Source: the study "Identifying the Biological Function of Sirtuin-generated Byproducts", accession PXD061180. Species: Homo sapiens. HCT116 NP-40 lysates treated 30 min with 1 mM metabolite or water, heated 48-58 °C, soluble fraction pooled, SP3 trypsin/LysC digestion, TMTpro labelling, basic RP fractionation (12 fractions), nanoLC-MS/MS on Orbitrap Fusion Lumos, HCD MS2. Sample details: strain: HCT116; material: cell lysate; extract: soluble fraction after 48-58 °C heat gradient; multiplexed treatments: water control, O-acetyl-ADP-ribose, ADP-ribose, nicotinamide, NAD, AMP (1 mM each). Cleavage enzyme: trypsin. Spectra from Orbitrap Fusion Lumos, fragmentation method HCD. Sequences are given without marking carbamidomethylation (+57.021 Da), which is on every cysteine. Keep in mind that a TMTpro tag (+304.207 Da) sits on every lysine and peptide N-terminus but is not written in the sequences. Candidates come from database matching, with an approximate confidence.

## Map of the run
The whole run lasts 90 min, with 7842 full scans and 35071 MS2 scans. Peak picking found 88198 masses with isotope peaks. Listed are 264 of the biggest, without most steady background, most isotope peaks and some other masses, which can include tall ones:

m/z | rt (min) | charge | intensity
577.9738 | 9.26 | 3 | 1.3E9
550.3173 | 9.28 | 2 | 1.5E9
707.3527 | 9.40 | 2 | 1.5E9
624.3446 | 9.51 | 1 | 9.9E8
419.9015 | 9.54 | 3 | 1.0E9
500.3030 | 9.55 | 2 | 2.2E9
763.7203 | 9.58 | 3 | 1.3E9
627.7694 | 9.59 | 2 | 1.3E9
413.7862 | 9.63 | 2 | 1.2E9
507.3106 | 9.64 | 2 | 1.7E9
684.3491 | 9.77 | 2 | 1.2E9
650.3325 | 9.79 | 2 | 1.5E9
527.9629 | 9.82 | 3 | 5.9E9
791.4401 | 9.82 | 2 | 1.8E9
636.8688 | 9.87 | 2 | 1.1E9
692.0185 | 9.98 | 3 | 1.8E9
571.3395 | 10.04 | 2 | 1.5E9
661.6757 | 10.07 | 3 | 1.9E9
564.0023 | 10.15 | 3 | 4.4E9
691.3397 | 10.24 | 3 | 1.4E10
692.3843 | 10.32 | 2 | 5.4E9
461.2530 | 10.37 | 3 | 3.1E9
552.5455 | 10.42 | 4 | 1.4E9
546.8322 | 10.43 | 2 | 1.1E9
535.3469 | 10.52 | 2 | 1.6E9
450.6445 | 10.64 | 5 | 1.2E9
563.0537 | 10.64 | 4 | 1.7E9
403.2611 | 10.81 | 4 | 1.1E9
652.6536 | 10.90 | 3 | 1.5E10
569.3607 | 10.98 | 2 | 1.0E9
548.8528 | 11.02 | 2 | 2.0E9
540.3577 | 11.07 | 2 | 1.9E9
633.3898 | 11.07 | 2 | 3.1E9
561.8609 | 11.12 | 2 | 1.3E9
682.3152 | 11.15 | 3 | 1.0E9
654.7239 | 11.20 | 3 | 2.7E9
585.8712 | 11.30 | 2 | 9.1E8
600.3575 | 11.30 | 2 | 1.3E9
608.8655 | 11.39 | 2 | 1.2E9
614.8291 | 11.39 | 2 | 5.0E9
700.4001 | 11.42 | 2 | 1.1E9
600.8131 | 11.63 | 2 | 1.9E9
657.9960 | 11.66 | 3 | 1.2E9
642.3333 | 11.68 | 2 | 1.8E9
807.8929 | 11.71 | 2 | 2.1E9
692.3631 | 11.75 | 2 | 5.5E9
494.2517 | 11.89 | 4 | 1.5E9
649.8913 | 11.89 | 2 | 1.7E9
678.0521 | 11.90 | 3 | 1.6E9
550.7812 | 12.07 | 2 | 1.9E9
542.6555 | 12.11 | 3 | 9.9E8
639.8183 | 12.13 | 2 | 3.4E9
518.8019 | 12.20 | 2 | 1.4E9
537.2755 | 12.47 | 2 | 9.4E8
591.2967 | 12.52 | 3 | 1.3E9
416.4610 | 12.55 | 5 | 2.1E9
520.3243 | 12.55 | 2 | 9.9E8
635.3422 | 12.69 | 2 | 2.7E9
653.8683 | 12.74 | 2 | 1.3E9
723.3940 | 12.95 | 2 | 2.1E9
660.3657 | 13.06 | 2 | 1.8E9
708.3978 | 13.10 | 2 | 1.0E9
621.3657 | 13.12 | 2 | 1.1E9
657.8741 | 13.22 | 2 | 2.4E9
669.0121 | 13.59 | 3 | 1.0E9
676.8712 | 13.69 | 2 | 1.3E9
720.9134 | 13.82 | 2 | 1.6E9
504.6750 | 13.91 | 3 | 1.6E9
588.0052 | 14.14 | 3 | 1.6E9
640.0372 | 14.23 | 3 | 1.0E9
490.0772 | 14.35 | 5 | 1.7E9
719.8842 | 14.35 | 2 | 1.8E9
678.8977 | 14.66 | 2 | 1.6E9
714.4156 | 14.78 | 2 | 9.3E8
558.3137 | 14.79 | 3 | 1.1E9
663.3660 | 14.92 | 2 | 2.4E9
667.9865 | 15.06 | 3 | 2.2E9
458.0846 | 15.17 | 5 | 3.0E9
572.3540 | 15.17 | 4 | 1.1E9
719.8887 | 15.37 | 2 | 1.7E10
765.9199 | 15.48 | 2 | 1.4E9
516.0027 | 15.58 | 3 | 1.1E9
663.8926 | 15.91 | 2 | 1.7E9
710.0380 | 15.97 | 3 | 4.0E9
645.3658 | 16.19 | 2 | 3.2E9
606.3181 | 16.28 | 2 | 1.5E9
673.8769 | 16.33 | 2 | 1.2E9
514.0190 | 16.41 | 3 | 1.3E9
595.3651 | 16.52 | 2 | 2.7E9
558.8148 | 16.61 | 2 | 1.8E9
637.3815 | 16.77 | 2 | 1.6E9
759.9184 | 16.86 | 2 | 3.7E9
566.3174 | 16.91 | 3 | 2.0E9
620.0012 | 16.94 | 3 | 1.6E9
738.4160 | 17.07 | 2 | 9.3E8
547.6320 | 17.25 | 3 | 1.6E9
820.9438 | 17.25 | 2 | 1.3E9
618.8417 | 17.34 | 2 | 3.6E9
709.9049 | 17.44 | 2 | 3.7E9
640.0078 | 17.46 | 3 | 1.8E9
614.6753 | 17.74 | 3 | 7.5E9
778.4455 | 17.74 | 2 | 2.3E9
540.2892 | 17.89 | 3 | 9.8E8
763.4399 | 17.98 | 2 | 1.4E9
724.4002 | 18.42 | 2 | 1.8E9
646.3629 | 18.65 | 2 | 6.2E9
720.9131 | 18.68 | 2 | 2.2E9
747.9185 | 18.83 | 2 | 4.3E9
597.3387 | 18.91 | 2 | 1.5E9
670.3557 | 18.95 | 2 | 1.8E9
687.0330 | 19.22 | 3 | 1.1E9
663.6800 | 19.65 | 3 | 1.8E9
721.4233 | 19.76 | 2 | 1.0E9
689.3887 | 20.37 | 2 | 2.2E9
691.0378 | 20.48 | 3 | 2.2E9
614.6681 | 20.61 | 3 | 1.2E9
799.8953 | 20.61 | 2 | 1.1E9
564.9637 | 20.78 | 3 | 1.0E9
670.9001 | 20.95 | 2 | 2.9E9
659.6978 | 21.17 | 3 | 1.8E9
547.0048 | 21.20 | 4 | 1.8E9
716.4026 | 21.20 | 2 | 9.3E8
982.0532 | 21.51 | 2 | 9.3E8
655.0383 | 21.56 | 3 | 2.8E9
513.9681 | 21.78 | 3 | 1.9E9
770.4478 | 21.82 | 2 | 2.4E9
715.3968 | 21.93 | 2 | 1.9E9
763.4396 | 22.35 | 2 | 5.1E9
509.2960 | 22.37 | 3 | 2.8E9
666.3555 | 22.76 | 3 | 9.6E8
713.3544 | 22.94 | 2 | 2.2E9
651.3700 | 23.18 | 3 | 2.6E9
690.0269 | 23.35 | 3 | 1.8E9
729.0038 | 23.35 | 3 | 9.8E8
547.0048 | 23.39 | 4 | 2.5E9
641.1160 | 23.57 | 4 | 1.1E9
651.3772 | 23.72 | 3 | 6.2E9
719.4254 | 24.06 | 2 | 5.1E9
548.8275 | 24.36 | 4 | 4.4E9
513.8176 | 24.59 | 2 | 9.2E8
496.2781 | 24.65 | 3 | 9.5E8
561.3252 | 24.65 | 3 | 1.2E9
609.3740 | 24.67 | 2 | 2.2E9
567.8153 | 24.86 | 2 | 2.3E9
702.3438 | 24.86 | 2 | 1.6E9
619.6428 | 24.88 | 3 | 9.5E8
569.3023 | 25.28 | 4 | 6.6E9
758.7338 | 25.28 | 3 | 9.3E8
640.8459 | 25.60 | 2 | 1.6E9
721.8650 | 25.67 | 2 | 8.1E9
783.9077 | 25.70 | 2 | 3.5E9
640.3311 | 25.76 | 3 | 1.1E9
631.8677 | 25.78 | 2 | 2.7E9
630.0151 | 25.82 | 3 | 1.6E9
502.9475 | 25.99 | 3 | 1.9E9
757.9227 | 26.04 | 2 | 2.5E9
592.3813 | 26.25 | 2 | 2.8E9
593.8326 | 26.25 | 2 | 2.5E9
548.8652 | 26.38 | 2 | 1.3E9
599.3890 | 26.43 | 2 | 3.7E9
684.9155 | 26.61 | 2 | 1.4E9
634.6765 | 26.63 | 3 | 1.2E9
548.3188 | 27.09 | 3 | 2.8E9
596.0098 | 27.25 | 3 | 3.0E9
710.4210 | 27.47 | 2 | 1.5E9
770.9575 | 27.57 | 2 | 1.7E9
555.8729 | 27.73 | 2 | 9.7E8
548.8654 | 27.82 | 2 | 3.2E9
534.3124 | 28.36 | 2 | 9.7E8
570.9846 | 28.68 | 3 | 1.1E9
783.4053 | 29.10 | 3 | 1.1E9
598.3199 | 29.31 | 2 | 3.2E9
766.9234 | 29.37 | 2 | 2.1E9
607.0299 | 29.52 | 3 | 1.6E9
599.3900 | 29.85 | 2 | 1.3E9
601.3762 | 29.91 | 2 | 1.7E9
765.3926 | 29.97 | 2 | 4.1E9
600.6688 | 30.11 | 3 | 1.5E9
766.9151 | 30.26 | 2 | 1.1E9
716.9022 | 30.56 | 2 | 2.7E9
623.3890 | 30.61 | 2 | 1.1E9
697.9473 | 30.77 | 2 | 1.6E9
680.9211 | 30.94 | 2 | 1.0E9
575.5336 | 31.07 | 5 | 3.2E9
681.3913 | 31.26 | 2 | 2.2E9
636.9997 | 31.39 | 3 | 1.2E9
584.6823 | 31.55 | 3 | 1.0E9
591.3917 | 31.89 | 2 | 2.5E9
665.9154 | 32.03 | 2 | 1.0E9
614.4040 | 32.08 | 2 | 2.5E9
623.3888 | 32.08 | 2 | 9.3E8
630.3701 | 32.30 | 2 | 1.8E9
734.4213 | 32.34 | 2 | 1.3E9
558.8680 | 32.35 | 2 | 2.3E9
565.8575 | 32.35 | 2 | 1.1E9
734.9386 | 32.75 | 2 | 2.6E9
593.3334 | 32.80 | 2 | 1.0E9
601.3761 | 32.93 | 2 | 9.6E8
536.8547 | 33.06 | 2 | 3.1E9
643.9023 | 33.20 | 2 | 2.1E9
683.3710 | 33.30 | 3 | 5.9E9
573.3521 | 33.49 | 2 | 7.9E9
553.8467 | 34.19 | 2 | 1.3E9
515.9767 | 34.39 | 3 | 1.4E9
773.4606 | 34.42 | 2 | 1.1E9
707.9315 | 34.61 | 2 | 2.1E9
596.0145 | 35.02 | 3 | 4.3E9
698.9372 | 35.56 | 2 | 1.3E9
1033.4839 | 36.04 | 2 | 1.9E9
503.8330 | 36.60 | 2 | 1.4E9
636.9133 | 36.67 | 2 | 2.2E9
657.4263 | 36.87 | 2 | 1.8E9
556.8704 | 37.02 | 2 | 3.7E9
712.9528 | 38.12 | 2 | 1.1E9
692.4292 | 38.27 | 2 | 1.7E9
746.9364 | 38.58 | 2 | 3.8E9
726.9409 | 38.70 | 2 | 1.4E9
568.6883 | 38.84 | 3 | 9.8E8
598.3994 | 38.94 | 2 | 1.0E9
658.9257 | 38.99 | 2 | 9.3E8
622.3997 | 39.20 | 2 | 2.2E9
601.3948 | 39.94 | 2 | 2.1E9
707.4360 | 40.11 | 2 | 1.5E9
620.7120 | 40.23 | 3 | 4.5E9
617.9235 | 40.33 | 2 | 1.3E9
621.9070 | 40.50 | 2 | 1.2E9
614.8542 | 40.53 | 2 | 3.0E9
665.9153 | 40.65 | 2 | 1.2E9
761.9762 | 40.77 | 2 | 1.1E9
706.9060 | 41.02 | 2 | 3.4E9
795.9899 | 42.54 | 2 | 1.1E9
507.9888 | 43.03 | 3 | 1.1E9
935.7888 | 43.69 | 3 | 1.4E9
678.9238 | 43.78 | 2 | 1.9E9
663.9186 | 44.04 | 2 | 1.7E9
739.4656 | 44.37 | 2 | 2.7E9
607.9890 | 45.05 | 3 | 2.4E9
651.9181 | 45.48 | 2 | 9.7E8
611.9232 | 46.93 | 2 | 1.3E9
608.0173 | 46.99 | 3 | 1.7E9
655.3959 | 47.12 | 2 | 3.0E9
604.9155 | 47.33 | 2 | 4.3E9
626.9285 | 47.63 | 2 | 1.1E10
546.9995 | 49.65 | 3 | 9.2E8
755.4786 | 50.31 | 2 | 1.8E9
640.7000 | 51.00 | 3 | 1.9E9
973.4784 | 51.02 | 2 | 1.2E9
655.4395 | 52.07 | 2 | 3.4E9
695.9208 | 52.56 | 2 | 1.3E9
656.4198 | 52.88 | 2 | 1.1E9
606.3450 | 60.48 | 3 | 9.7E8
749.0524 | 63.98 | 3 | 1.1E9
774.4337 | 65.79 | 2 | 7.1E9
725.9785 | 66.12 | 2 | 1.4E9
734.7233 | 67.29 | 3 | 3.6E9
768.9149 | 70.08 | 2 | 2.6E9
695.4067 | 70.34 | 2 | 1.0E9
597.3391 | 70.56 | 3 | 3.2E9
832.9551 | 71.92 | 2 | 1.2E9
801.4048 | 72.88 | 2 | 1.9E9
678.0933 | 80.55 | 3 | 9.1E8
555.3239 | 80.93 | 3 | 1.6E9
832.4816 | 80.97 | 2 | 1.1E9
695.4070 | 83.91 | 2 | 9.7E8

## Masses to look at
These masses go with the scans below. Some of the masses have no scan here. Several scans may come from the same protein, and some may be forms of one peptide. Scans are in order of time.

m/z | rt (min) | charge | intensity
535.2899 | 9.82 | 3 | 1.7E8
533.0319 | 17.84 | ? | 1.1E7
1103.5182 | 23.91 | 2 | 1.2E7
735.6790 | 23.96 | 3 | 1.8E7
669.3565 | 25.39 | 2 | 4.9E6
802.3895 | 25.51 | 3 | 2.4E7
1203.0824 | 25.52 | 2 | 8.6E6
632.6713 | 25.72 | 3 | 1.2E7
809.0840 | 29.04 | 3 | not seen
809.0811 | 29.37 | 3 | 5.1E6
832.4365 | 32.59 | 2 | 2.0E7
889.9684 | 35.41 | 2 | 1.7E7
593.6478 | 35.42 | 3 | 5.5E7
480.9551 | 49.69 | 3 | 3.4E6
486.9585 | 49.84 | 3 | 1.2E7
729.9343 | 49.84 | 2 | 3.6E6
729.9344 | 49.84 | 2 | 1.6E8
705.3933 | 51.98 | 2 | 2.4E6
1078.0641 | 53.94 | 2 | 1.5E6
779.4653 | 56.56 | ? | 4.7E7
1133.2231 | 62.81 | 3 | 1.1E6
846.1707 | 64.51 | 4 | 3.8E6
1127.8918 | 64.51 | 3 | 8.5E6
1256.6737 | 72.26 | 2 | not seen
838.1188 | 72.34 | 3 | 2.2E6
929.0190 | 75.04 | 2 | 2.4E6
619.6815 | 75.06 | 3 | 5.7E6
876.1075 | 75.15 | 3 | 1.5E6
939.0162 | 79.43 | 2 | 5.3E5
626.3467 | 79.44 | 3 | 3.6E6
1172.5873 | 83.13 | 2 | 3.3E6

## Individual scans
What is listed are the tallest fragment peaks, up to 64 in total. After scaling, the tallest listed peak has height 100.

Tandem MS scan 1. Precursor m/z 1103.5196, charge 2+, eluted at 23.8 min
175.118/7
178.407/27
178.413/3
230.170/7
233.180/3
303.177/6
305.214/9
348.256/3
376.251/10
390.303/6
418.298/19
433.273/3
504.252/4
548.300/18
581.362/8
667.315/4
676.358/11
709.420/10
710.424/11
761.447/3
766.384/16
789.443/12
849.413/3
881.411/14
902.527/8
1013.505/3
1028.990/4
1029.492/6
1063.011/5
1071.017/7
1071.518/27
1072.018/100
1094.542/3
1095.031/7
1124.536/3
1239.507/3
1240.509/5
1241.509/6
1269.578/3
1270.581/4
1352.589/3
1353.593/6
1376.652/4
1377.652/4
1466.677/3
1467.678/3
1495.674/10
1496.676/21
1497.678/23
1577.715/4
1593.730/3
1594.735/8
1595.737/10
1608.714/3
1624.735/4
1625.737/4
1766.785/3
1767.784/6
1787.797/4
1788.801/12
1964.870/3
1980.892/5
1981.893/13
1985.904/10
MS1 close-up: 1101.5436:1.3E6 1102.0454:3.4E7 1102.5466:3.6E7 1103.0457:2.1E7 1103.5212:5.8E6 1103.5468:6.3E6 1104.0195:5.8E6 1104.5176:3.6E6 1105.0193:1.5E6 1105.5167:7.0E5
First choice: AGDQIICM(+15.99)DDVYGGTNR selected as M+1
ID confidence: 0.99
Other candidates: nothing close
Ions assigned: y(1) (175.118), cleaved tag (305.214), a(1) (348.256), b(1) (376.251), b(2) (433.273), y(5) (504.252), b(3) (548.300), y(6) (667.315), b(4) (676.358), a(5) (761.447), y(7) (766.384), b(5) (789.443), y(8) (881.411), b(6) (902.527), prec-CH4SO²⁺ (1071.017), prec-CH4SO²⁺ iso1 (1071.518), y(11)-CH4SO (1239.507), y(11)-CH4SO iso1 (1240.509), y(11)-CH4SO iso2 (1241.509), y(12)-CH4SO (1352.589), y(12)-CH4SO iso1 (1353.593), y(14)-CH4SO (1593.730), y(14)-CH4SO iso1 (1594.735), y(14)-CH4SO iso2 (1595.737)

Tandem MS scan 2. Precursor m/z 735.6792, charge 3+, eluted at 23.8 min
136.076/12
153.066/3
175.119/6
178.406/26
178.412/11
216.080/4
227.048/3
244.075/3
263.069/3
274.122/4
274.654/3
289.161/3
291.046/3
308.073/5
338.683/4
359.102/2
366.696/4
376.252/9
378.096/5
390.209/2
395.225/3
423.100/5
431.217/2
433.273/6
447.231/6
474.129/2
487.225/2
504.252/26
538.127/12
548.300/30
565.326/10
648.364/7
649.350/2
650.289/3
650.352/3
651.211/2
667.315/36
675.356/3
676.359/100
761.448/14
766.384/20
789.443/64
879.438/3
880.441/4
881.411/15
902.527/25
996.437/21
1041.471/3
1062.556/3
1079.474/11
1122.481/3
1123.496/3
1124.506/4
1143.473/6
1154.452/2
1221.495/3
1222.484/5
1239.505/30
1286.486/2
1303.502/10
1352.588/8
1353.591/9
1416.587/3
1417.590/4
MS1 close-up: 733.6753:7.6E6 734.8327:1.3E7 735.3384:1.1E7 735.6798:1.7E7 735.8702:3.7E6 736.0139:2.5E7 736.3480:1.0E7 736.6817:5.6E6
First choice: AGDQIICM(+15.99)DDVYGGTNR
ID confidence: 0.99
Other candidates: nothing close
Ions assigned: imm Y (136.076), y(1) (175.119), internal M(+15.99)D (263.069), internal IC (274.122), y(2) (289.161), internal CM(+15.99) (308.073), b(1) (376.252), internal M(+15.99)DD (378.096), y(3) (390.209), internal CM(+15.99)D (423.100), b(2) (433.273), y(4) (447.231), y(5)-NH3 (487.225), y(5) (504.252), internal CM(+15.99)DD (538.127), b(3) (548.300), a(4) (648.364), y(6)-NH3 (650.289), y(6) (667.315), b(4) (676.359), a(5) (761.448), y(7) (766.384), b(5) (789.443), y(8) (881.411), b(6) (902.527), y(9) (996.437), b(7) (1062.556), y(10)-CH4SO (1079.474), y(10) (1143.473), y(11)-CH4SO (1239.505), y(11)-NH3 (1286.486), y(11) (1303.502), y(12)-CH4SO (1352.588), y(12)-CH4SO iso1 (1353.591), y(12) (1416.587), y(12) iso1 (1417.590)

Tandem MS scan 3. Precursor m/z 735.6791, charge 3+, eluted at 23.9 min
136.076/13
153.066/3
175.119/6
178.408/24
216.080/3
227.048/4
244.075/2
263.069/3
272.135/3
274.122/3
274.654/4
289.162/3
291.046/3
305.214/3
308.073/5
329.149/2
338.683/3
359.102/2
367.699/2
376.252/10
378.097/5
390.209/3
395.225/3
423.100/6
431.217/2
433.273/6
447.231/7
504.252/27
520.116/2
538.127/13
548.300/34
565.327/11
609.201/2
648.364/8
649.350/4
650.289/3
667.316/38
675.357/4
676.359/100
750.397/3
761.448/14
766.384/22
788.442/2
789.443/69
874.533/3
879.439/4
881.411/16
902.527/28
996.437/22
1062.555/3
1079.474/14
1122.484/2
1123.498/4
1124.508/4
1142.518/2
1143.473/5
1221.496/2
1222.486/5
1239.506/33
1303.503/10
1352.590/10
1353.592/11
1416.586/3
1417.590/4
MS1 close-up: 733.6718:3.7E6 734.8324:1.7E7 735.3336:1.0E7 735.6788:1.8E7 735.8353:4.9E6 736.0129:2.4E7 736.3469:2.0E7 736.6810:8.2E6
The same precursor as scan 2 and at about the same time. Shared peaks include that scan's y(5), y(6), y(7), y(8), y(9), y(10), y(11) and y(12).
First choice: AGDQIICM(+15.99)DDVYGGTNR
ID confidence: 0.99
Other candidates: nothing close
Ions assigned: imm Y (136.076), y(1) (175.119), internal M(+15.99)D (263.069), y(2)-NH3 (272.135), internal IC (274.122), y(2) (289.162), cleaved tag (305.214), internal CM(+15.99) (308.073), b(1) (376.252), internal M(+15.99)DD (378.097), y(3) (390.209), internal CM(+15.99)D (423.100), b(2) (433.273), y(4) (447.231), y(5) (504.252), internal CM(+15.99)DD (538.127), b(3) (548.300), a(4) (648.364), y(6)-NH3 (650.289), y(6) (667.316), b(4) (676.359), a(5) (761.448), y(7) (766.384), b(5) (789.443), a(6) (874.533), y(8) (881.411), b(6) (902.527), y(9) (996.437), b(7) (1062.555), y(10)-CH4SO (1079.474), y(10) (1143.473), y(11)-CH4SO (1239.506), y(11) (1303.503), y(12)-CH4SO (1352.590), y(12)-CH4SO iso1 (1353.592), y(12) (1416.586), y(12) iso1 (1417.590)

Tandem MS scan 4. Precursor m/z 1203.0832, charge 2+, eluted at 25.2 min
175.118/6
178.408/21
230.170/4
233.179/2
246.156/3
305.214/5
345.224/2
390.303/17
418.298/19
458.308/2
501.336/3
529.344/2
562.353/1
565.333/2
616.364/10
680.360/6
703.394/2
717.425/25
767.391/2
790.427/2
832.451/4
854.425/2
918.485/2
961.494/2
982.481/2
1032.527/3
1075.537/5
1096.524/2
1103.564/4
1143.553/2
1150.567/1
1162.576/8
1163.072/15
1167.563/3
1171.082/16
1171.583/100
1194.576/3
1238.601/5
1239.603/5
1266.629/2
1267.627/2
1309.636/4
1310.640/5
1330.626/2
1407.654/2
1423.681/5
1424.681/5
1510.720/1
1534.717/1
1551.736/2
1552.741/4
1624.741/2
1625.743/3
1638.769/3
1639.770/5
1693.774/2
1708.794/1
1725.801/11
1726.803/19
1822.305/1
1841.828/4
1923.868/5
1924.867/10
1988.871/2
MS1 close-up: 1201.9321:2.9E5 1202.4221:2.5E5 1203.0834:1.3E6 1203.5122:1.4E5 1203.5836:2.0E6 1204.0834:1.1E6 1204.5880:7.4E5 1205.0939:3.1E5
First choice: IM(+15.99)DSSQNAYNEDTSALVAR
ID confidence: 0.99
Other candidates: nothing close
Ions assigned: y(1) (175.118), y(2) (246.156), cleaved tag (305.214), y(3) (345.224), a(1) (390.303), b(1) (418.298), y(4) (458.308), b(2)-CH4SO (501.336), y(5) (529.344), b(2) (565.333), b(3)-CH4SO (616.364), b(3) (680.360), b(4)-CH4SO (703.394), y(7) (717.425), b(4) (767.391), b(5)-CH4SO (790.427), y(8) (832.451), b(5) (854.425), b(6)-CH4SO (918.485), y(9) (961.494), b(6) (982.481), b(7)-CH4SO (1032.527), y(10) (1075.537), b(7) (1096.524), b(8)-CH4SO (1103.564), b(8) (1167.563), prec-CH4SO²⁺ (1171.082), prec-NH3²⁺ (1194.576), y(11) (1238.601), y(11) iso1 (1239.603), b(9)-CH4SO (1266.629), b(9)-CH4SO iso1 (1267.627), y(12) (1309.636), y(12) iso1 (1310.640), b(9) (1330.626), y(13) (1423.681), y(13) iso1 (1424.681), y(14)-NH3 (1534.717), y(14) (1551.736), b(12)-CH4SO (1624.741), b(12)-CH4SO iso1 (1625.743), y(15) (1638.769), y(15) iso1 (1639.770), y(16) (1725.801), y(16) iso1 (1726.803), y(18)-CH4SO (1923.868), y(18)-CH4SO iso1 (1924.867)

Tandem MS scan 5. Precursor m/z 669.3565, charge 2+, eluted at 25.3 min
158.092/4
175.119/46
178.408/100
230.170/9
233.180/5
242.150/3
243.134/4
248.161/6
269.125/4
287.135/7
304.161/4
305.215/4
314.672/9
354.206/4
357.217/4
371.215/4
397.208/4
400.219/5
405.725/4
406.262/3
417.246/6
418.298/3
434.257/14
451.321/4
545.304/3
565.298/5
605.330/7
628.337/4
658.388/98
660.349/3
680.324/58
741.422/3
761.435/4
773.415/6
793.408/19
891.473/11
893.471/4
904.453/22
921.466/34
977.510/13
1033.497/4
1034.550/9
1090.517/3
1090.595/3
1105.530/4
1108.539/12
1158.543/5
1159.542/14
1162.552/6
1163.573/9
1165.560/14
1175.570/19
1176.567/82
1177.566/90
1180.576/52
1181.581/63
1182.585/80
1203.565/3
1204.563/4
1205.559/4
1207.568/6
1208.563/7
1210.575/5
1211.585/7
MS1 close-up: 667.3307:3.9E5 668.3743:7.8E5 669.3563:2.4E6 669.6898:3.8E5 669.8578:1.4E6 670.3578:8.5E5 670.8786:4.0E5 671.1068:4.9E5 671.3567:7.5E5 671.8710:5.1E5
First choice: EMDLQIER
ID confidence: 0.99
Other candidates: nothing close
Ions assigned: y(1)-NH3 (158.092), y(1) (175.119), y(2)-NH3 (287.135), y(2) (304.161), cleaved tag (305.215), y(3)-NH3 (400.219), a(1) (406.262), y(3) (417.246), b(1) (434.257), y(4) (545.304), b(2) (565.298), y(5) (658.388), prec-H2O²⁺ (660.349), b(3) (680.324), y(6) (773.415), b(4) (793.408), a(5) (893.471), y(7) (904.453), b(5) (921.466), b(6) (1034.550)

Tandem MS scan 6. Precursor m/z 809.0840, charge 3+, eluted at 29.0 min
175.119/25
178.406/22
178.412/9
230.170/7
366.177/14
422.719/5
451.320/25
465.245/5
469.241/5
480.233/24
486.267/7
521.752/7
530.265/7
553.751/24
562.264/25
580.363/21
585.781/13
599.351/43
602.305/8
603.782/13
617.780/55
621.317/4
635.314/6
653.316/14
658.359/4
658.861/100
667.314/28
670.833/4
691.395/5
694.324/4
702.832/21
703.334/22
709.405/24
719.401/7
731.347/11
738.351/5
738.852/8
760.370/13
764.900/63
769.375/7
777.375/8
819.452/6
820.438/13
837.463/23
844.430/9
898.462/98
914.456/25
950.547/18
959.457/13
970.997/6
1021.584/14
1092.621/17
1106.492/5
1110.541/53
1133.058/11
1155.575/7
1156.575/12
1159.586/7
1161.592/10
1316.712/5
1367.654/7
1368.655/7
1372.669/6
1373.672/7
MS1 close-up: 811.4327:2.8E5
First choice: CHELDM(+15.99)QVAALQEEK
ID confidence: 0.99
Other candidates: nothing close
Ions assigned: b(3)²⁺ (366.177), b(4)²⁺ (422.719), y(1) (451.320), b(1) (465.245), b(5)²⁺ (480.233), b(6)²⁺ (553.751), y(2) (580.363), b(2) (602.305), b(7)²⁺ (617.780), b(8)²⁺ (667.314), y(3)-H2O (691.395), b(9)-NH3²⁺ (694.324), b(9)²⁺ (702.832), b(9)²⁺ iso1 (703.334), y(3) (709.405), b(3) (731.347), b(10)²⁺ (738.351), b(10)²⁺ iso1 (738.852), y(4)-H2O (819.452), y(4)-NH3 (820.438), y(4) (837.463), b(4) (844.430), y(5) (950.547), b(5) (959.457), y(6) (1021.584), y(7) (1092.621), b(6) (1106.492)

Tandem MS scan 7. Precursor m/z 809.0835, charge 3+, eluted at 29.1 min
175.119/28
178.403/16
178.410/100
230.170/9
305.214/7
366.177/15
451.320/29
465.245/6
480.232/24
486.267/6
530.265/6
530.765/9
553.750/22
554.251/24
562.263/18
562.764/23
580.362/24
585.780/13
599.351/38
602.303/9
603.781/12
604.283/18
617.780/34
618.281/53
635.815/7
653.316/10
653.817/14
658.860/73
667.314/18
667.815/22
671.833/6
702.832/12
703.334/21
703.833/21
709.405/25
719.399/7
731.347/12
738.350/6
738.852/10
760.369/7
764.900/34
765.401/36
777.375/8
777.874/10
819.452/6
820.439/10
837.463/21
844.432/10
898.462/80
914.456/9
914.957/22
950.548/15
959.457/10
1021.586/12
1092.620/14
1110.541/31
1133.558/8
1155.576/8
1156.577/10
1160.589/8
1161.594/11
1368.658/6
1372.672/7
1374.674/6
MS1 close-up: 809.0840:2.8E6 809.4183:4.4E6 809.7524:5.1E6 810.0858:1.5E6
Same precursor as scan 6 and at about the same time. Recurring here: scan 6's b(10)²⁺, y(1), y(2), y(3), y(4), y(5), y(6) and y(7).
First choice: CHELDM(+15.99)QVAALQEEK
ID confidence: 0.99
Other candidates: nothing close
Ions assigned: cleaved tag (305.214), b(3)²⁺ (366.177), y(1) (451.320), b(1) (465.245), b(5)²⁺ (480.232), b(6)²⁺ (553.750), b(6)²⁺ iso1 (554.251), y(2) (580.362), b(2) (602.303), b(7)²⁺ (617.780), b(8)²⁺ (667.314), b(8)²⁺ iso1 (667.815), b(9)²⁺ (702.832), y(3) (709.405), b(3) (731.347), b(10)²⁺ (738.350), b(10)²⁺ iso1 (738.852), y(4)-H2O (819.452), y(4)-NH3 (820.439), y(4) (837.463), b(4) (844.432), y(5) (950.548), b(5) (959.457), y(6) (1021.586), y(7) (1092.620)

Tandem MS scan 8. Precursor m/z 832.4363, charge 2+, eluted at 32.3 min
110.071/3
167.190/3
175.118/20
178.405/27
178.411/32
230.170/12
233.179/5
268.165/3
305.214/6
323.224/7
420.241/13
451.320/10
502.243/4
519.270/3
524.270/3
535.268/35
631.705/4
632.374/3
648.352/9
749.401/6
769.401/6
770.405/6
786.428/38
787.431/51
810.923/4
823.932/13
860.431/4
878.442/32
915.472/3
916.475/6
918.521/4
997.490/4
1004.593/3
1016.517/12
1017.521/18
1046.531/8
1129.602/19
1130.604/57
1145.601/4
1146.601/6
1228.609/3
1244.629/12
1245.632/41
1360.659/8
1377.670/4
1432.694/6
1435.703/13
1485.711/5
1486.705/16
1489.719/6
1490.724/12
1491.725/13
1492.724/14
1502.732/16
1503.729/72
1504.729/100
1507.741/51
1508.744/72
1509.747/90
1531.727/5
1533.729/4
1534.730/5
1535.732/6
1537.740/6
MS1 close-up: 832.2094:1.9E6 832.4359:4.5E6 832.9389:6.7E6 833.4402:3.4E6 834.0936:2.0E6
First choice: DDITEPAVCALR
ID confidence: 0.99
Other candidates: nothing close
Ions assigned: y(1) (175.118), internal PAV (268.165), cleaved tag (305.214), b(1) (420.241), y(4)-NH3 (502.243), y(4) (519.270), b(2) (535.268), b(3) (648.352), b(4) (749.401), y(7)-NH3 (769.401), y(7) (786.428), b(5)-H2O (860.431), b(5) (878.442), y(8) (915.472), y(9) (1016.517), b(7) (1046.531), y(10) (1129.602), b(8) (1145.601), y(11) (1244.629)

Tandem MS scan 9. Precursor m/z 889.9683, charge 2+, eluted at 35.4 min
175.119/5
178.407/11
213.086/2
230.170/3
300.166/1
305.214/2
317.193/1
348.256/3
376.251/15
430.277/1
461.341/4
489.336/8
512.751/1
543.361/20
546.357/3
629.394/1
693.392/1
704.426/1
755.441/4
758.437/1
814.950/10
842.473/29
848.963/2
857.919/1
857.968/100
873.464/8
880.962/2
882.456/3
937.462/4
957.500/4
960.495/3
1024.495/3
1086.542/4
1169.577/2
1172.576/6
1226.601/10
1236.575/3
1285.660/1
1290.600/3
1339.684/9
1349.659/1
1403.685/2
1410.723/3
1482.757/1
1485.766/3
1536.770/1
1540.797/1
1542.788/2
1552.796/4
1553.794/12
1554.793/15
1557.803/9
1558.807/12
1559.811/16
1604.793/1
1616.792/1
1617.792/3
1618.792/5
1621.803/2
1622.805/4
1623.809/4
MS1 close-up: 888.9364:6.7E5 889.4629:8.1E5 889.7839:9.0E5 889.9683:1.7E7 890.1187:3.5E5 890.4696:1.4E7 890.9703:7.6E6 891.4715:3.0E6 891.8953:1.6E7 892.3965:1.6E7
First choice: AIGM(+15.99)EDSPDLLAAR
ID confidence: 0.99
Other candidates: nothing close
Ions assigned: y(1) (175.119), y(3)-NH3 (300.166), cleaved tag (305.214), y(3) (317.193), a(1) (348.256), b(1) (376.251), y(4) (430.277), a(2) (461.341), b(2) (489.336), y(5) (543.361), b(3) (546.357), b(4)-CH4SO (629.394), b(4) (693.392), y(7) (755.441), b(5)-CH4SO (758.437), y(8) (842.473), prec-CH4SO²⁺ (857.968), b(6)-CH4SO (873.464), prec-H2O²⁺ (880.962), b(6) (937.462), y(9) (957.500), b(7)-CH4SO (960.495), b(7) (1024.495), y(10) (1086.542), y(11)-CH4SO (1169.577), b(9)-CH4SO (1172.576), y(12)-CH4SO (1226.601), b(9) (1236.575), b(10)-CH4SO (1285.660), y(12) (1290.600), y(13)-CH4SO (1339.684), b(10) (1349.659), y(13) (1403.685)

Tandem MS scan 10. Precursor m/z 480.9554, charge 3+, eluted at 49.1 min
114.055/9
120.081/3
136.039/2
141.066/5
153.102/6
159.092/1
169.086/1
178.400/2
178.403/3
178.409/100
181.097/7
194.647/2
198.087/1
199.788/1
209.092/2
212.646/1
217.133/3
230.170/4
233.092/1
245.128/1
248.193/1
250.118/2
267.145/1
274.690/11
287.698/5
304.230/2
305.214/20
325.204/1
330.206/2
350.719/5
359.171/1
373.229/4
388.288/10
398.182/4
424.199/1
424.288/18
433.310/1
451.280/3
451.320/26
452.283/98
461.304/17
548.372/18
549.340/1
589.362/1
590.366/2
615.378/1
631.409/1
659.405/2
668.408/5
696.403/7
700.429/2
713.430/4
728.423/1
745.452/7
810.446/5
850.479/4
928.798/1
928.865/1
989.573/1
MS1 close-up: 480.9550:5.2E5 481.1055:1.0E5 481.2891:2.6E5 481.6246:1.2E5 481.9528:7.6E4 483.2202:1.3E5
First choice: FPFNT(-18.01)PK
ID confidence: 0.90
Other candidates: nothing close
Ions assigned: imm F (120.081), internal T(-18.01)P-CO (153.102), internal T(-18.01)P (181.097), internal NT(-18.01) (198.087), internal PF-CO (217.133), internal PF (245.128), y(2)²⁺ (274.690), cleaved tag (305.214), internal PFN (359.171), y(4)²⁺ (373.229), a(1) (424.288), y(1)-H2O (433.310), y(1) (451.320), b(1) (452.283), y(2) (548.372), b(2) (549.340), y(3) (631.409), a(3) (668.408), b(3) (696.403), y(4)-NH3 (728.423), y(4) (745.452), b(4) (810.446), y(6) (989.573)

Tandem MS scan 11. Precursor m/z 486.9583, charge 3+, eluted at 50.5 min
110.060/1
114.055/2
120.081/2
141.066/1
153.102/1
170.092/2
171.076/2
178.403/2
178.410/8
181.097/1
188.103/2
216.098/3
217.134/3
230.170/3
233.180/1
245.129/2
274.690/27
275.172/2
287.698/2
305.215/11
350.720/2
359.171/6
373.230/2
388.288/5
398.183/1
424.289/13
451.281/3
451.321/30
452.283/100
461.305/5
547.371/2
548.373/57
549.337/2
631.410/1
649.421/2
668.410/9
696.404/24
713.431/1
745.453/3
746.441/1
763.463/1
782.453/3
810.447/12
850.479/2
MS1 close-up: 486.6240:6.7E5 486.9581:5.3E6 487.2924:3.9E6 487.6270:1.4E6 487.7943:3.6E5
Against scan 10, the neutral mass is about 18.01 Da heavier. Recurring here: scan 10's b(1), b(2), b(3), b(4), y(1), y(2) and y(2)²⁺. Moved by the same mass: that scan's y(3) to 649.421, y(4) to 763.463.
First choice: FPFNTPK
ID confidence: 0.99
Other candidates: nothing close
Ions assigned: imm F (120.081), internal NT-CO (188.103), internal NT (216.098), internal PF-CO (217.134), internal PF (245.129), y(2)²⁺ (274.690), cleaved tag (305.215), internal PFN (359.171), y(4)-H2O²⁺ (373.230), a(1) (424.289), y(1) (451.321), b(1) (452.283), y(2) (548.373), b(2) (549.337), y(3)-H2O (631.410), y(3) (649.421), a(3) (668.410), b(3) (696.404), y(4)-H2O (745.453), y(4)-NH3 (746.441), y(4) (763.463), a(4) (782.453), b(4) (810.447)

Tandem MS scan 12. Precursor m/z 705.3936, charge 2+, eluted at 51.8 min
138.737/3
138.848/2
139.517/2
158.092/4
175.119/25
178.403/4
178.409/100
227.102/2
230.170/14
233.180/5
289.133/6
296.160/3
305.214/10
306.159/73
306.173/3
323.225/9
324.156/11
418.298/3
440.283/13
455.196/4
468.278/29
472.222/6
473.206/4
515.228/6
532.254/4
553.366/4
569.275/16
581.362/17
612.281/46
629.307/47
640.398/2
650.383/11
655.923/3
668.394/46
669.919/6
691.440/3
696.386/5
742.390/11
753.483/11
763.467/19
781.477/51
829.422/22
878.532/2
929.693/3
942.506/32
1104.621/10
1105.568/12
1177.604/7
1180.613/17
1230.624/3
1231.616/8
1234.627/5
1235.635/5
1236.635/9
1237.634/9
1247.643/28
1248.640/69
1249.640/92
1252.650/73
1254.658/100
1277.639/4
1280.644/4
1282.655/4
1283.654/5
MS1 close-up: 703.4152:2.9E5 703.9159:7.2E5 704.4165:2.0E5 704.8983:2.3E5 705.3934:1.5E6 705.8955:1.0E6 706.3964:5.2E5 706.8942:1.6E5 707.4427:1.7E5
First choice: YLSLPPEMR
ID confidence: 0.99
Other candidates: nothing close
Ions assigned: y(1)-NH3 (158.092), y(1) (175.119), internal PE (227.102), y(2)-NH3 (289.133), cleaved tag (305.214), y(2) (306.159), internal PPE (324.156), a(1) (440.283), internal PPEM (455.196), b(1) (468.278), y(4)-NH3 (515.228), y(4) (532.254), a(2) (553.366), b(2) (581.362), y(5)-NH3 (612.281), y(5) (629.307), a(3) (640.398), b(3)-H2O (650.383), b(3) (668.394), prec-H2O²⁺ (696.386), y(6) (742.390), a(4) (753.483), b(4)-H2O (763.467), b(4) (781.477), y(7) (829.422), b(5) (878.532), y(8) (942.506), b(7) (1104.621)

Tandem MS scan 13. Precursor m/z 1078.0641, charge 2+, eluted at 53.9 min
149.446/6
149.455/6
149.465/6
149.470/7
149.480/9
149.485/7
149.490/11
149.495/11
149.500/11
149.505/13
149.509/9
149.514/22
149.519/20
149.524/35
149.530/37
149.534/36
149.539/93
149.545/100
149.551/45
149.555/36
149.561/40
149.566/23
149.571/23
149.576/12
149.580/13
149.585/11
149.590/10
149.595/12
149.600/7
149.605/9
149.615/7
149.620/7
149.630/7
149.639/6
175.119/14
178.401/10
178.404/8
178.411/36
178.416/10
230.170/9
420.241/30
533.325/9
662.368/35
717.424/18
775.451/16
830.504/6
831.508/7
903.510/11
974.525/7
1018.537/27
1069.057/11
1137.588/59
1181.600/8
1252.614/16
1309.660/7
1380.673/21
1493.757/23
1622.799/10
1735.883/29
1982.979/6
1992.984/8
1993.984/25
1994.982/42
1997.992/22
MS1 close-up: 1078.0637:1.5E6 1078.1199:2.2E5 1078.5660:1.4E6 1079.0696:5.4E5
First choice: DLEIQDYQESGATLIR
ID confidence: 0.99
Other candidates: nothing close
Ions assigned: y(1) (175.119), b(1) (420.241), b(2) (533.325), b(3) (662.368), y(7) (717.424), b(4) (775.451), b(5) (903.510), y(9) (974.525), b(6) (1018.537), prec-H2O²⁺ (1069.057), y(10) (1137.588), b(7) (1181.600), y(11) (1252.614), b(8) (1309.660), y(12) (1380.673), y(13) (1493.757), y(14) (1622.799), y(15) (1735.883)

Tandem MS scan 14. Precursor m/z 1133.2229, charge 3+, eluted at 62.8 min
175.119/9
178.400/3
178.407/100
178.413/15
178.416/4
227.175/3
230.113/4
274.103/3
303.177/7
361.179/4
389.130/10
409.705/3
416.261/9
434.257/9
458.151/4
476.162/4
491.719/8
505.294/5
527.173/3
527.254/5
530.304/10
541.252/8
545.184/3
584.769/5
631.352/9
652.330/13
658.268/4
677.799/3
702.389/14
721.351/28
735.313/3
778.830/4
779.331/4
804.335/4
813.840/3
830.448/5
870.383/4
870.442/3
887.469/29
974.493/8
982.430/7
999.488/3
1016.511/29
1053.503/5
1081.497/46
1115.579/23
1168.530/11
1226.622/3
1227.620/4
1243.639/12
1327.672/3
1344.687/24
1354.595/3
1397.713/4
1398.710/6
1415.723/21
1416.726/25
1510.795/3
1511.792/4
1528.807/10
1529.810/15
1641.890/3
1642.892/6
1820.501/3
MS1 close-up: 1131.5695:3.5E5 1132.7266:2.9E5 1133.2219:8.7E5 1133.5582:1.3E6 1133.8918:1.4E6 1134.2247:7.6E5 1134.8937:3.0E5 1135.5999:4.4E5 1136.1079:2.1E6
First choice: EAM(+15.99)CP(+15.99)GVSGEDSSLLLATQVEGQATNLQR
ID confidence: 0.75
Other candidates: nothing close
Ions assigned: y(1) (175.119), internal LL (227.175), internal TQ (230.113), internal SGE (274.103), y(2) (303.177), internal SGED (389.130), y(3) (416.261), b(1) (434.257), b(2) (505.294), y(4) (530.304), y(5) (631.352), b(3) (652.330), y(6) (702.389), y(7) (830.448), y(8)-NH3 (870.442), y(8) (887.469), b(6) (982.430), y(9)-NH3 (999.488), y(9) (1016.511), a(7) (1053.503), b(7) (1081.497), y(10) (1115.579), b(8) (1168.530), y(11)-NH3 (1226.622), y(11)-NH3 iso1 (1227.620), y(11) (1243.639), y(12)-NH3 (1327.672), y(12) (1344.687), b(10) (1354.595), y(13)-H2O (1397.713), y(13)-H2O iso1 (1398.710), y(13) (1415.723), y(13) iso1 (1416.726), y(14)-H2O (1510.795), y(14)-NH3 (1511.792), y(14) (1528.807), y(14) iso1 (1529.810), y(15) (1641.890), y(15) iso1 (1642.892)

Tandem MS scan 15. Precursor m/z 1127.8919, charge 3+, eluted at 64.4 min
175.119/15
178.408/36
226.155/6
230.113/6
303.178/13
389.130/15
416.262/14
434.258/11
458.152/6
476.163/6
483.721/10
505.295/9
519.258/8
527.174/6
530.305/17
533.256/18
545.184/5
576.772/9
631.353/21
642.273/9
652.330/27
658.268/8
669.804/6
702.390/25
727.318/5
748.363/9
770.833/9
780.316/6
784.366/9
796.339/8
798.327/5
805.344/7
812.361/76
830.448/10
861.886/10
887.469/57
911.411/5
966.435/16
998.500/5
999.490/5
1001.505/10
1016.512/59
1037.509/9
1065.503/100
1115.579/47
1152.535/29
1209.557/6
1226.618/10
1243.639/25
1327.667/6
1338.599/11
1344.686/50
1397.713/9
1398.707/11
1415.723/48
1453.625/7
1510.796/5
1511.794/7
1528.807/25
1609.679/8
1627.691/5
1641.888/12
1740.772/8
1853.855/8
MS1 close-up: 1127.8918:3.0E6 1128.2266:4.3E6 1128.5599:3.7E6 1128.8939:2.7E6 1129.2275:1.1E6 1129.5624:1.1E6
First choice: EAM(+15.99)CPGVSGEDSSLLLATQVEGQATNLQR
ID confidence: 0.99
Other candidates: nothing close
Ions assigned: y(1) (175.119), internal TQ (230.113), y(2) (303.178), internal SGED (389.130), y(3) (416.262), b(1) (434.258), internal AM(+15.99)CP (476.163), b(2) (505.295), y(4) (530.305), y(5) (631.353), b(3) (652.330), y(6) (702.390), b(4)-CH4SO (748.363), a(4) (784.366), b(4) (812.361), y(7) (830.448), y(8) (887.469), b(6) (966.435), y(9)-H2O (998.500), y(9)-NH3 (999.490), b(7)-CH4SO (1001.505), y(9) (1016.512), a(7) (1037.509), b(7) (1065.503), y(10) (1115.579), b(8) (1152.535), b(9) (1209.557), y(11)-NH3 (1226.618), y(11) (1243.639), y(12)-NH3 (1327.667), b(10) (1338.599), y(12) (1344.686), y(13)-H2O (1397.713), y(13)-NH3 (1398.707), y(13) (1415.723), b(11) (1453.625), y(14)-H2O (1510.796), y(14)-NH3 (1511.794), y(14) (1528.807), b(13)-H2O (1609.679), b(13) (1627.691), y(15) (1641.888), b(14) (1740.772), b(15) (1853.855)

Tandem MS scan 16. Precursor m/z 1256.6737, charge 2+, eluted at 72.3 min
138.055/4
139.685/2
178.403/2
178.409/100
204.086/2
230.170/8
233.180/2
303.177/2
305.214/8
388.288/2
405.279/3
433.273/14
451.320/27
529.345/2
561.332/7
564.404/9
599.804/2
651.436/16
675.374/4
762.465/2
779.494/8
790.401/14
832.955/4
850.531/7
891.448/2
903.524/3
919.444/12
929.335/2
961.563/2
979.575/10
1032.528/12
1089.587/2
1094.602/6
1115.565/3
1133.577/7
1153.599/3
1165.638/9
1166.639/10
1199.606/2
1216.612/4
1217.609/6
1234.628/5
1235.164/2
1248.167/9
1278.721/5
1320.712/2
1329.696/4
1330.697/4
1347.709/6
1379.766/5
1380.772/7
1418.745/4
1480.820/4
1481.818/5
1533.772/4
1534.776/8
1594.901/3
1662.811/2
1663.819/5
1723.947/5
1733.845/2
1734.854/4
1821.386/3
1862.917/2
First choice: QQNDELTTLADEAQSLK
ID confidence: 0.99
Other candidates: nothing close
Ions assigned: cleaved tag (305.214), a(1) (405.279), b(1) (433.273), y(1) (451.320), b(2) (561.332), y(2) (564.404), y(3) (651.436), b(3) (675.374), y(4)-NH3 (762.465), y(4) (779.494), b(4) (790.401), y(5) (850.531), a(5) (891.448), b(5) (919.444), y(6)-H2O (961.563), y(6) (979.575), b(6) (1032.528), y(7) (1094.602), b(7)-H2O (1115.565), b(7) (1133.577), y(8) (1165.638), y(8) iso1 (1166.639), b(8)-H2O (1216.612), b(8)-H2O iso1 (1217.609), b(8) (1234.628), prec-NH3²⁺ (1248.167), y(9) (1278.721), b(9)-H2O (1329.696), b(9)-H2O iso1 (1330.697), b(9) (1347.709), y(10) (1379.766), y(10) iso1 (1380.772), b(10) (1418.745), y(11) (1480.820), y(11) iso1 (1481.818), b(11) (1533.772), b(12) (1662.811), b(12) iso1 (1663.819), b(13) (1733.845), b(13) iso1 (1734.854)

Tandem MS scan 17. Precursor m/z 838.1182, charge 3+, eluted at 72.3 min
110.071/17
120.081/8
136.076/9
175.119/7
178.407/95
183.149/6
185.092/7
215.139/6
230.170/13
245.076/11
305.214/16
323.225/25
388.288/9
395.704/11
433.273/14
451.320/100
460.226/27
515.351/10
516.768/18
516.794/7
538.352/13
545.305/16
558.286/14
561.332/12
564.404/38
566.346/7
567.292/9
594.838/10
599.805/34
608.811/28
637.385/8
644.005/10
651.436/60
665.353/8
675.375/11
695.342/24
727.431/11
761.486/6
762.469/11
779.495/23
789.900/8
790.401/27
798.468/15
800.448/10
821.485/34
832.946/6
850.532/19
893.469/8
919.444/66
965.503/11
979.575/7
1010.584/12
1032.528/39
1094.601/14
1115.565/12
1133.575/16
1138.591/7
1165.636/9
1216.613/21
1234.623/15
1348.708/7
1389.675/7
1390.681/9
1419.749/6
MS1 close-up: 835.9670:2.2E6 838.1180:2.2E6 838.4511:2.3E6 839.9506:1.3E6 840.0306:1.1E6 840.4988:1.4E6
Same neutral mass as scan 16, at another charge and at about the same time. The peaks in common include that scan's y(1), y(2), y(3), y(4), y(5), y(6), y(7) and y(8).
First choice: QQNDELTTLADEAQSLK
ID confidence: 0.99
Other candidates: nothing close
Ions assigned: internal LT (215.139), internal DE (245.076), cleaved tag (305.214), b(1) (433.273), y(1) (451.320), b(2) (561.332), y(2) (564.404), y(3) (651.436), b(3) (675.375), y(4)-H2O (761.486), y(4)-NH3 (762.469), y(4) (779.495), b(4) (790.401), y(5) (850.532), b(5) (919.444), y(6) (979.575), b(6) (1032.528), y(7) (1094.601), b(7)-H2O (1115.565), b(7) (1133.575), y(8) (1165.636), b(8)-H2O (1216.613), b(8) (1234.623)

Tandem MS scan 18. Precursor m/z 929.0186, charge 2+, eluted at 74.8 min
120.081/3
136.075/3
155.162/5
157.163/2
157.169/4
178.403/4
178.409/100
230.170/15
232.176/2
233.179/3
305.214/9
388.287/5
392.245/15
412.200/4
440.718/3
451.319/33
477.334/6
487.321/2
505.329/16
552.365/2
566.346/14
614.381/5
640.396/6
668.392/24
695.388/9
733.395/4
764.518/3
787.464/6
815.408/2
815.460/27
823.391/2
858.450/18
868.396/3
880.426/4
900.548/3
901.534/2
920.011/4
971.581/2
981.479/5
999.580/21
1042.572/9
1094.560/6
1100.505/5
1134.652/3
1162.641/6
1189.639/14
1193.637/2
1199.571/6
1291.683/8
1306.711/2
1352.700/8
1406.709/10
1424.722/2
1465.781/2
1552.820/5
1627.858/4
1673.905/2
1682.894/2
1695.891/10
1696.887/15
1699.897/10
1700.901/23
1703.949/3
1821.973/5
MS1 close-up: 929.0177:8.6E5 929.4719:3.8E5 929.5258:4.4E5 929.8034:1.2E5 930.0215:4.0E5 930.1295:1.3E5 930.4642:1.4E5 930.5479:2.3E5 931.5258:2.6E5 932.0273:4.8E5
First choice: SLYFLAYEDK
ID confidence: 0.99
Other candidates: nothing close
Ions assigned: imm F (120.081), imm Y (136.075), cleaved tag (305.214), b(1) (392.245), y(1) (451.319), a(2) (477.334), b(2)-H2O (487.321), b(2) (505.329), y(2) (566.346), a(3) (640.396), b(3) (668.392), y(3) (695.388), y(9)²⁺ (733.395), a(4) (787.464), b(4) (815.460), y(4) (858.450), prec-H2O²⁺ (920.011), a(6) (971.581), b(6) (999.580), y(6) (1042.572), a(7) (1134.652), b(7) (1162.641), y(7) (1189.639), b(8) (1291.683), y(8) (1352.700), b(9) (1406.709), y(9) (1465.781)

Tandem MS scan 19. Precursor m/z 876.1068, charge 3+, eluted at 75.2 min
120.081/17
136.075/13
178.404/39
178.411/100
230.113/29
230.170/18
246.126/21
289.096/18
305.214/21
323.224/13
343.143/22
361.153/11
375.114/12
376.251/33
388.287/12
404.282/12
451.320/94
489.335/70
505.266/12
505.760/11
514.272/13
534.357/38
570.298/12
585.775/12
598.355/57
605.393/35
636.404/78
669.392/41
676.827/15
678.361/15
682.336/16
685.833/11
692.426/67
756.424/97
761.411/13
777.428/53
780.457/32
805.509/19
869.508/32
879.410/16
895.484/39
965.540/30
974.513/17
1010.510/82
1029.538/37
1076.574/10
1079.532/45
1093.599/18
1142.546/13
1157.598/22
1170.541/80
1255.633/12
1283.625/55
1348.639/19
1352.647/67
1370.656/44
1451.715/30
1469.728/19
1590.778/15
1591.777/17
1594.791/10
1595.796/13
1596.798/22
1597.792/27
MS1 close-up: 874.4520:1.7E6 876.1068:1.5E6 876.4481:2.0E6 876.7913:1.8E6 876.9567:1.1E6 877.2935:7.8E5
First choice: ALFGSDDCLSVQCLSAM(+15.99)K
ID confidence: 0.99
Other candidates: nothing close
Ions assigned: imm F (120.081), internal QC (289.096), cleaved tag (305.214), internal CLS-H2O (343.143), internal CLS (361.153), internal GSDD (375.114), b(1) (376.251), y(1) (451.320), b(2) (489.335), y(2)-CH4SO (534.357), y(7)-H2O²⁺ (570.298), y(2) (598.355), y(3)-CH4SO (605.393), b(3) (636.404), y(3) (669.392), y(4)-CH4SO (692.426), y(4) (756.424), b(5) (780.457), y(5)-CH4SO (805.509), y(5) (869.508), b(6) (895.484), y(6)-CH4SO (965.540), b(7) (1010.510), y(6) (1029.538), y(7)-CH4SO (1093.599), a(8) (1142.546), y(7) (1157.598), b(8) (1170.541), a(9) (1255.633), b(9) (1283.625), b(10)-H2O (1352.647), b(10) (1370.656), b(11)-H2O (1451.715), b(11) (1469.728), b(12) (1597.792)

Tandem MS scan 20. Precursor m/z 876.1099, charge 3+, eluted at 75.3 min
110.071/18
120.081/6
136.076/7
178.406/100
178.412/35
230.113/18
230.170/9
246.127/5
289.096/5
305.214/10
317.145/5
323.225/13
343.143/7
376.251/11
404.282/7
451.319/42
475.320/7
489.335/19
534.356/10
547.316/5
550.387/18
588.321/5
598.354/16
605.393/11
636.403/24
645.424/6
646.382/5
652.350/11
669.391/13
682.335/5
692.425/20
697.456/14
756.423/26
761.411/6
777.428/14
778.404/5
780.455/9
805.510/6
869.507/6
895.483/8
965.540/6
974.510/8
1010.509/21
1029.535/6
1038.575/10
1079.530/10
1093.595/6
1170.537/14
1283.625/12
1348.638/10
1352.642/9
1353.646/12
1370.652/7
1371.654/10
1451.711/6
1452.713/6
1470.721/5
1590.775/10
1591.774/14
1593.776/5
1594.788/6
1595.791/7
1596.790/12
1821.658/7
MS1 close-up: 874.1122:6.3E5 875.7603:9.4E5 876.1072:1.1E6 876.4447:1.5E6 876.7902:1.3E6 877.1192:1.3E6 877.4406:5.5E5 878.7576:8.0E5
The same precursor as scan 19 and at about the same time. Shared peaks include that scan's b(9), b(10), y(1), y(2), y(3), y(4), y(5) and y(6).
First choice: ALFGSDDCLSVQCLSAM(+15.99)K
ID confidence: 0.99
Other candidates: nothing close
Ions assigned: imm F (120.081), cleaved tag (305.214), b(1) (376.251), y(1) (451.319), b(2) (489.335), y(2)-CH4SO (534.356), y(2) (598.354), y(3)-CH4SO (605.393), b(3) (636.403), y(3) (669.391), y(4)-CH4SO (692.425), y(4) (756.423), b(5) (780.455), y(5)-CH4SO (805.510), y(5) (869.507), b(6) (895.483), y(6)-CH4SO (965.540), b(7) (1010.509), y(6) (1029.535), y(7)-CH4SO (1093.595), b(8) (1170.537), b(9) (1283.625), b(10)-H2O (1352.642), b(10)-H2O iso1 (1353.646), b(10) (1370.652), b(10) iso1 (1371.654), b(11)-H2O (1451.711), b(11)-H2O iso1 (1452.713)

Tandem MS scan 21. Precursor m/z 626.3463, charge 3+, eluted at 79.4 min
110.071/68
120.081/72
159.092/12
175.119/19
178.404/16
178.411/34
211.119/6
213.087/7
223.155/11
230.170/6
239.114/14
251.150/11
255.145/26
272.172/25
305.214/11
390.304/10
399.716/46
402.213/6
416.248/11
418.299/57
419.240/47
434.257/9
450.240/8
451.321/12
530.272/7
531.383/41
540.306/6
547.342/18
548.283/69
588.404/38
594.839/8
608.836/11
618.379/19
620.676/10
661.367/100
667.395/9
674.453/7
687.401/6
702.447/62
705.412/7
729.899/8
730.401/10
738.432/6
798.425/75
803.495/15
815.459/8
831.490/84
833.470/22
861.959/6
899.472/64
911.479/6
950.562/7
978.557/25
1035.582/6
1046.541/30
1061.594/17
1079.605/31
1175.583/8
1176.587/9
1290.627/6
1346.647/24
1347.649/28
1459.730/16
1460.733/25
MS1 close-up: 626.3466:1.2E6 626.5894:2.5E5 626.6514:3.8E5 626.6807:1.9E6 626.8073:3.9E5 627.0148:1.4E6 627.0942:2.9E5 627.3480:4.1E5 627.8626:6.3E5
First choice: LLGNEFTHLEFPR
ID confidence: 0.99
Other candidates: nothing close
Ions assigned: imm H (110.071), imm F (120.081), y(1) (175.119), internal TH-CO (211.119), internal HL-CO (223.155), internal TH (239.114), internal HL (251.150), y(2)-NH3 (255.145), y(2) (272.172), cleaved tag (305.214), a(1) (390.304), y(6)²⁺ (399.716), y(3)-NH3 (402.213), b(1) (418.299), y(3) (419.240), y(7)²⁺ (450.240), y(4)-H2O (530.272), b(2) (531.383), y(4) (548.283), b(3) (588.404), b(8)²⁺ (608.836), prec-NH3³⁺ (620.676), y(5) (661.367), a(4) (674.453), b(4) (702.447), b(10)²⁺ (729.899), b(10)²⁺ iso1 (730.401), y(6) (798.425), a(5) (803.495), b(5) (831.490), y(7) (899.472), a(6) (950.562), b(6) (978.557), y(8) (1046.541), b(7)-H2O (1061.594), b(7) (1079.605), y(9) (1175.583), y(9) iso1 (1176.587), y(11) (1346.647), y(11) iso1 (1347.649), y(12) (1459.730), y(12) iso1 (1460.733)

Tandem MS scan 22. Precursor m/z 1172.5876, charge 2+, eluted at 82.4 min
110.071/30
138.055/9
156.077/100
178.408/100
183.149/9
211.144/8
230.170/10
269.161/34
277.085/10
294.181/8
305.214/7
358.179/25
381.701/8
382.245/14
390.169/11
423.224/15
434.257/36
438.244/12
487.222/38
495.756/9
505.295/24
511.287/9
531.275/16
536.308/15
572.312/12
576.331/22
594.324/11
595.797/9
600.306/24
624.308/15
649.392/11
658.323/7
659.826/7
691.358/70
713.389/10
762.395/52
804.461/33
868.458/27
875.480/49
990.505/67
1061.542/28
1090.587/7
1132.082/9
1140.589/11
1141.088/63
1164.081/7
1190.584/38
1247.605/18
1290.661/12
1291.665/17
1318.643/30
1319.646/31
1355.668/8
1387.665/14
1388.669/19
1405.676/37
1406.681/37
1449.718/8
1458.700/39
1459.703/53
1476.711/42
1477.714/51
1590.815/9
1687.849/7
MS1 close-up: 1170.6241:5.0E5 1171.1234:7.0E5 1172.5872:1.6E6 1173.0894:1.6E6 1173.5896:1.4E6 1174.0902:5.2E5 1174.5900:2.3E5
First choice: EAADAIDAEGASAPLM(+15.99)ELLH
ID confidence: 0.99
Other candidates: nothing close
Ions assigned: imm H (110.071), y(1) (156.077), internal PL-CO (183.149), internal PL (211.144), y(2) (269.161), internal M(+15.99)E (277.085), cleaved tag (305.214), internal PLM(+15.99) (358.179), y(3) (382.245), internal LM(+15.99)E (390.169), b(1) (434.257), internal PLM(+15.99)E (487.222), b(2) (505.295), y(4) (511.287), b(3) (576.331), y(5)-CH4SO (594.324), internal PLM(+15.99)EL (600.306), y(5) (658.323), b(4) (691.358), internal PLM(+15.99)ELL (713.389), b(5) (762.395), y(7)-CH4SO (804.461), y(7) (868.458), b(6) (875.480), b(7) (990.505), b(8) (1061.542), y(11)-CH4SO (1090.587), prec-CH4SO²⁺ (1140.589), prec-NH3²⁺ (1164.081), b(9) (1190.584), b(10) (1247.605), y(13)-CH4SO (1290.661), y(13)-CH4SO iso1 (1291.665), b(11) (1318.643), b(11) iso1 (1319.646), b(12)-H2O (1387.665), b(12)-H2O iso1 (1388.669), b(12) (1405.676), b(12) iso1 (1406.681), b(13)-H2O (1458.700), b(13)-H2O iso1 (1459.703), b(13) (1476.711), b(13) iso1 (1477.714)

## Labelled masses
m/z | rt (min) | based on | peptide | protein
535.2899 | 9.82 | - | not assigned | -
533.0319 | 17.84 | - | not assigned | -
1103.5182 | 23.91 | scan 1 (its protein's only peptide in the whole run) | AGDQIICM(+15.99)DDVYGGTNR selected as M+1 | CTH (rests on one peptide)
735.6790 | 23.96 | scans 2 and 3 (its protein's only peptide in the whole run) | AGDQIICM(+15.99)DDVYGGTNR | CTH (rests on one peptide)
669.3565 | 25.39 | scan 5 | EMDLQIER | PPM1H
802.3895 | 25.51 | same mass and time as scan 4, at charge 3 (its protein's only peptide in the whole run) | IM(+15.99)DSSQNAYNEDTSALVAR | GINS3 (rests on one peptide)
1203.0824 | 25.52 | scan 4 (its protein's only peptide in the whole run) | IM(+15.99)DSSQNAYNEDTSALVAR | GINS3 (rests on one peptide)
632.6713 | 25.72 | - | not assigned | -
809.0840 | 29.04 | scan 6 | CHELDM(+15.99)QVAALQEEK | HOOK3
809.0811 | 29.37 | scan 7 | CHELDM(+15.99)QVAALQEEK | HOOK3
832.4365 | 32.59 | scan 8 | DDITEPAVCALR | JUP
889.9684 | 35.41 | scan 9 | AIGM(+15.99)EDSPDLLAAR | ASNS
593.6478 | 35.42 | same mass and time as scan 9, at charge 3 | AIGM(+15.99)EDSPDLLAAR | ASNS
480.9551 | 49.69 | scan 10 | FPFNT(-18.01)PK | ASNS
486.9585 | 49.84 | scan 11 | FPFNTPK | ASNS
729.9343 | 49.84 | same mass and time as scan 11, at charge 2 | FPFNTPK | ASNS
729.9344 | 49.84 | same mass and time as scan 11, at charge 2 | FPFNTPK | ASNS
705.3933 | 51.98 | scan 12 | YLSLPPEMR | ASNS
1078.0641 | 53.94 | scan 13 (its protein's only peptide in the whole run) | DLEIQDYQESGATLIR | NHEJ1 (rests on one peptide)
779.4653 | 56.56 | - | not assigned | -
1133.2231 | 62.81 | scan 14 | EAM(+15.99)CP(+15.99)GVSGEDSSLLLATQVEGQATNLQR (uncertain) | JUP, if the peptide is right
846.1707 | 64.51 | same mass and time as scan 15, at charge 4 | EAM(+15.99)CPGVSGEDSSLLLATQVEGQATNLQR | JUP
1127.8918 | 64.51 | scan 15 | EAM(+15.99)CPGVSGEDSSLLLATQVEGQATNLQR | JUP
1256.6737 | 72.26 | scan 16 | QQNDELTTLADEAQSLK | HOOK3
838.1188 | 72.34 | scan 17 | QQNDELTTLADEAQSLK | HOOK3
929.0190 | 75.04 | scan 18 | SLYFLAYEDK | GLO1
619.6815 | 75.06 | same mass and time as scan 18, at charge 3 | SLYFLAYEDK | GLO1
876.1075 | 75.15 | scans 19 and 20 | ALFGSDDCLSVQCLSAM(+15.99)K | ASNS
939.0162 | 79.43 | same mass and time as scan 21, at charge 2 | LLGNEFTHLEFPR | PPM1H
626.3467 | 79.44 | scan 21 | LLGNEFTHLEFPR | PPM1H
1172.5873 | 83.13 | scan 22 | EAADAIDAEGASAPLM(+15.99)ELLH | JUP

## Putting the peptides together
- Scans 5 and 21: 2 peptides of Protein phosphatase 1H (PPM1H, Q9ULR3). These scans cover residues 251-258 and 325-337 of its 514 residues.
- Scans 6, 7, 16 and 17: 2 peptides of Protein Hook homolog 3 (HOOK3, Q86VS8). These scans cover residues 199-213 and 284-300 of its 718 residues.
- Scans 8, 15 and 22: 3 peptides of Junction plakoglobin (JUP, P14923). These scans cover residues 87-115, 449-460 and 616-635 of its 745 residues. Scan 14 may belong here too.
- Scans 9, 10, 11, 12, 19 and 20: 4 peptides of Asparagine synthetase [glutamine-hydrolyzing] (ASNS, P08243). These scans cover residues 6-23, 287-300, 429-437 and 505-511 of its 561 residues.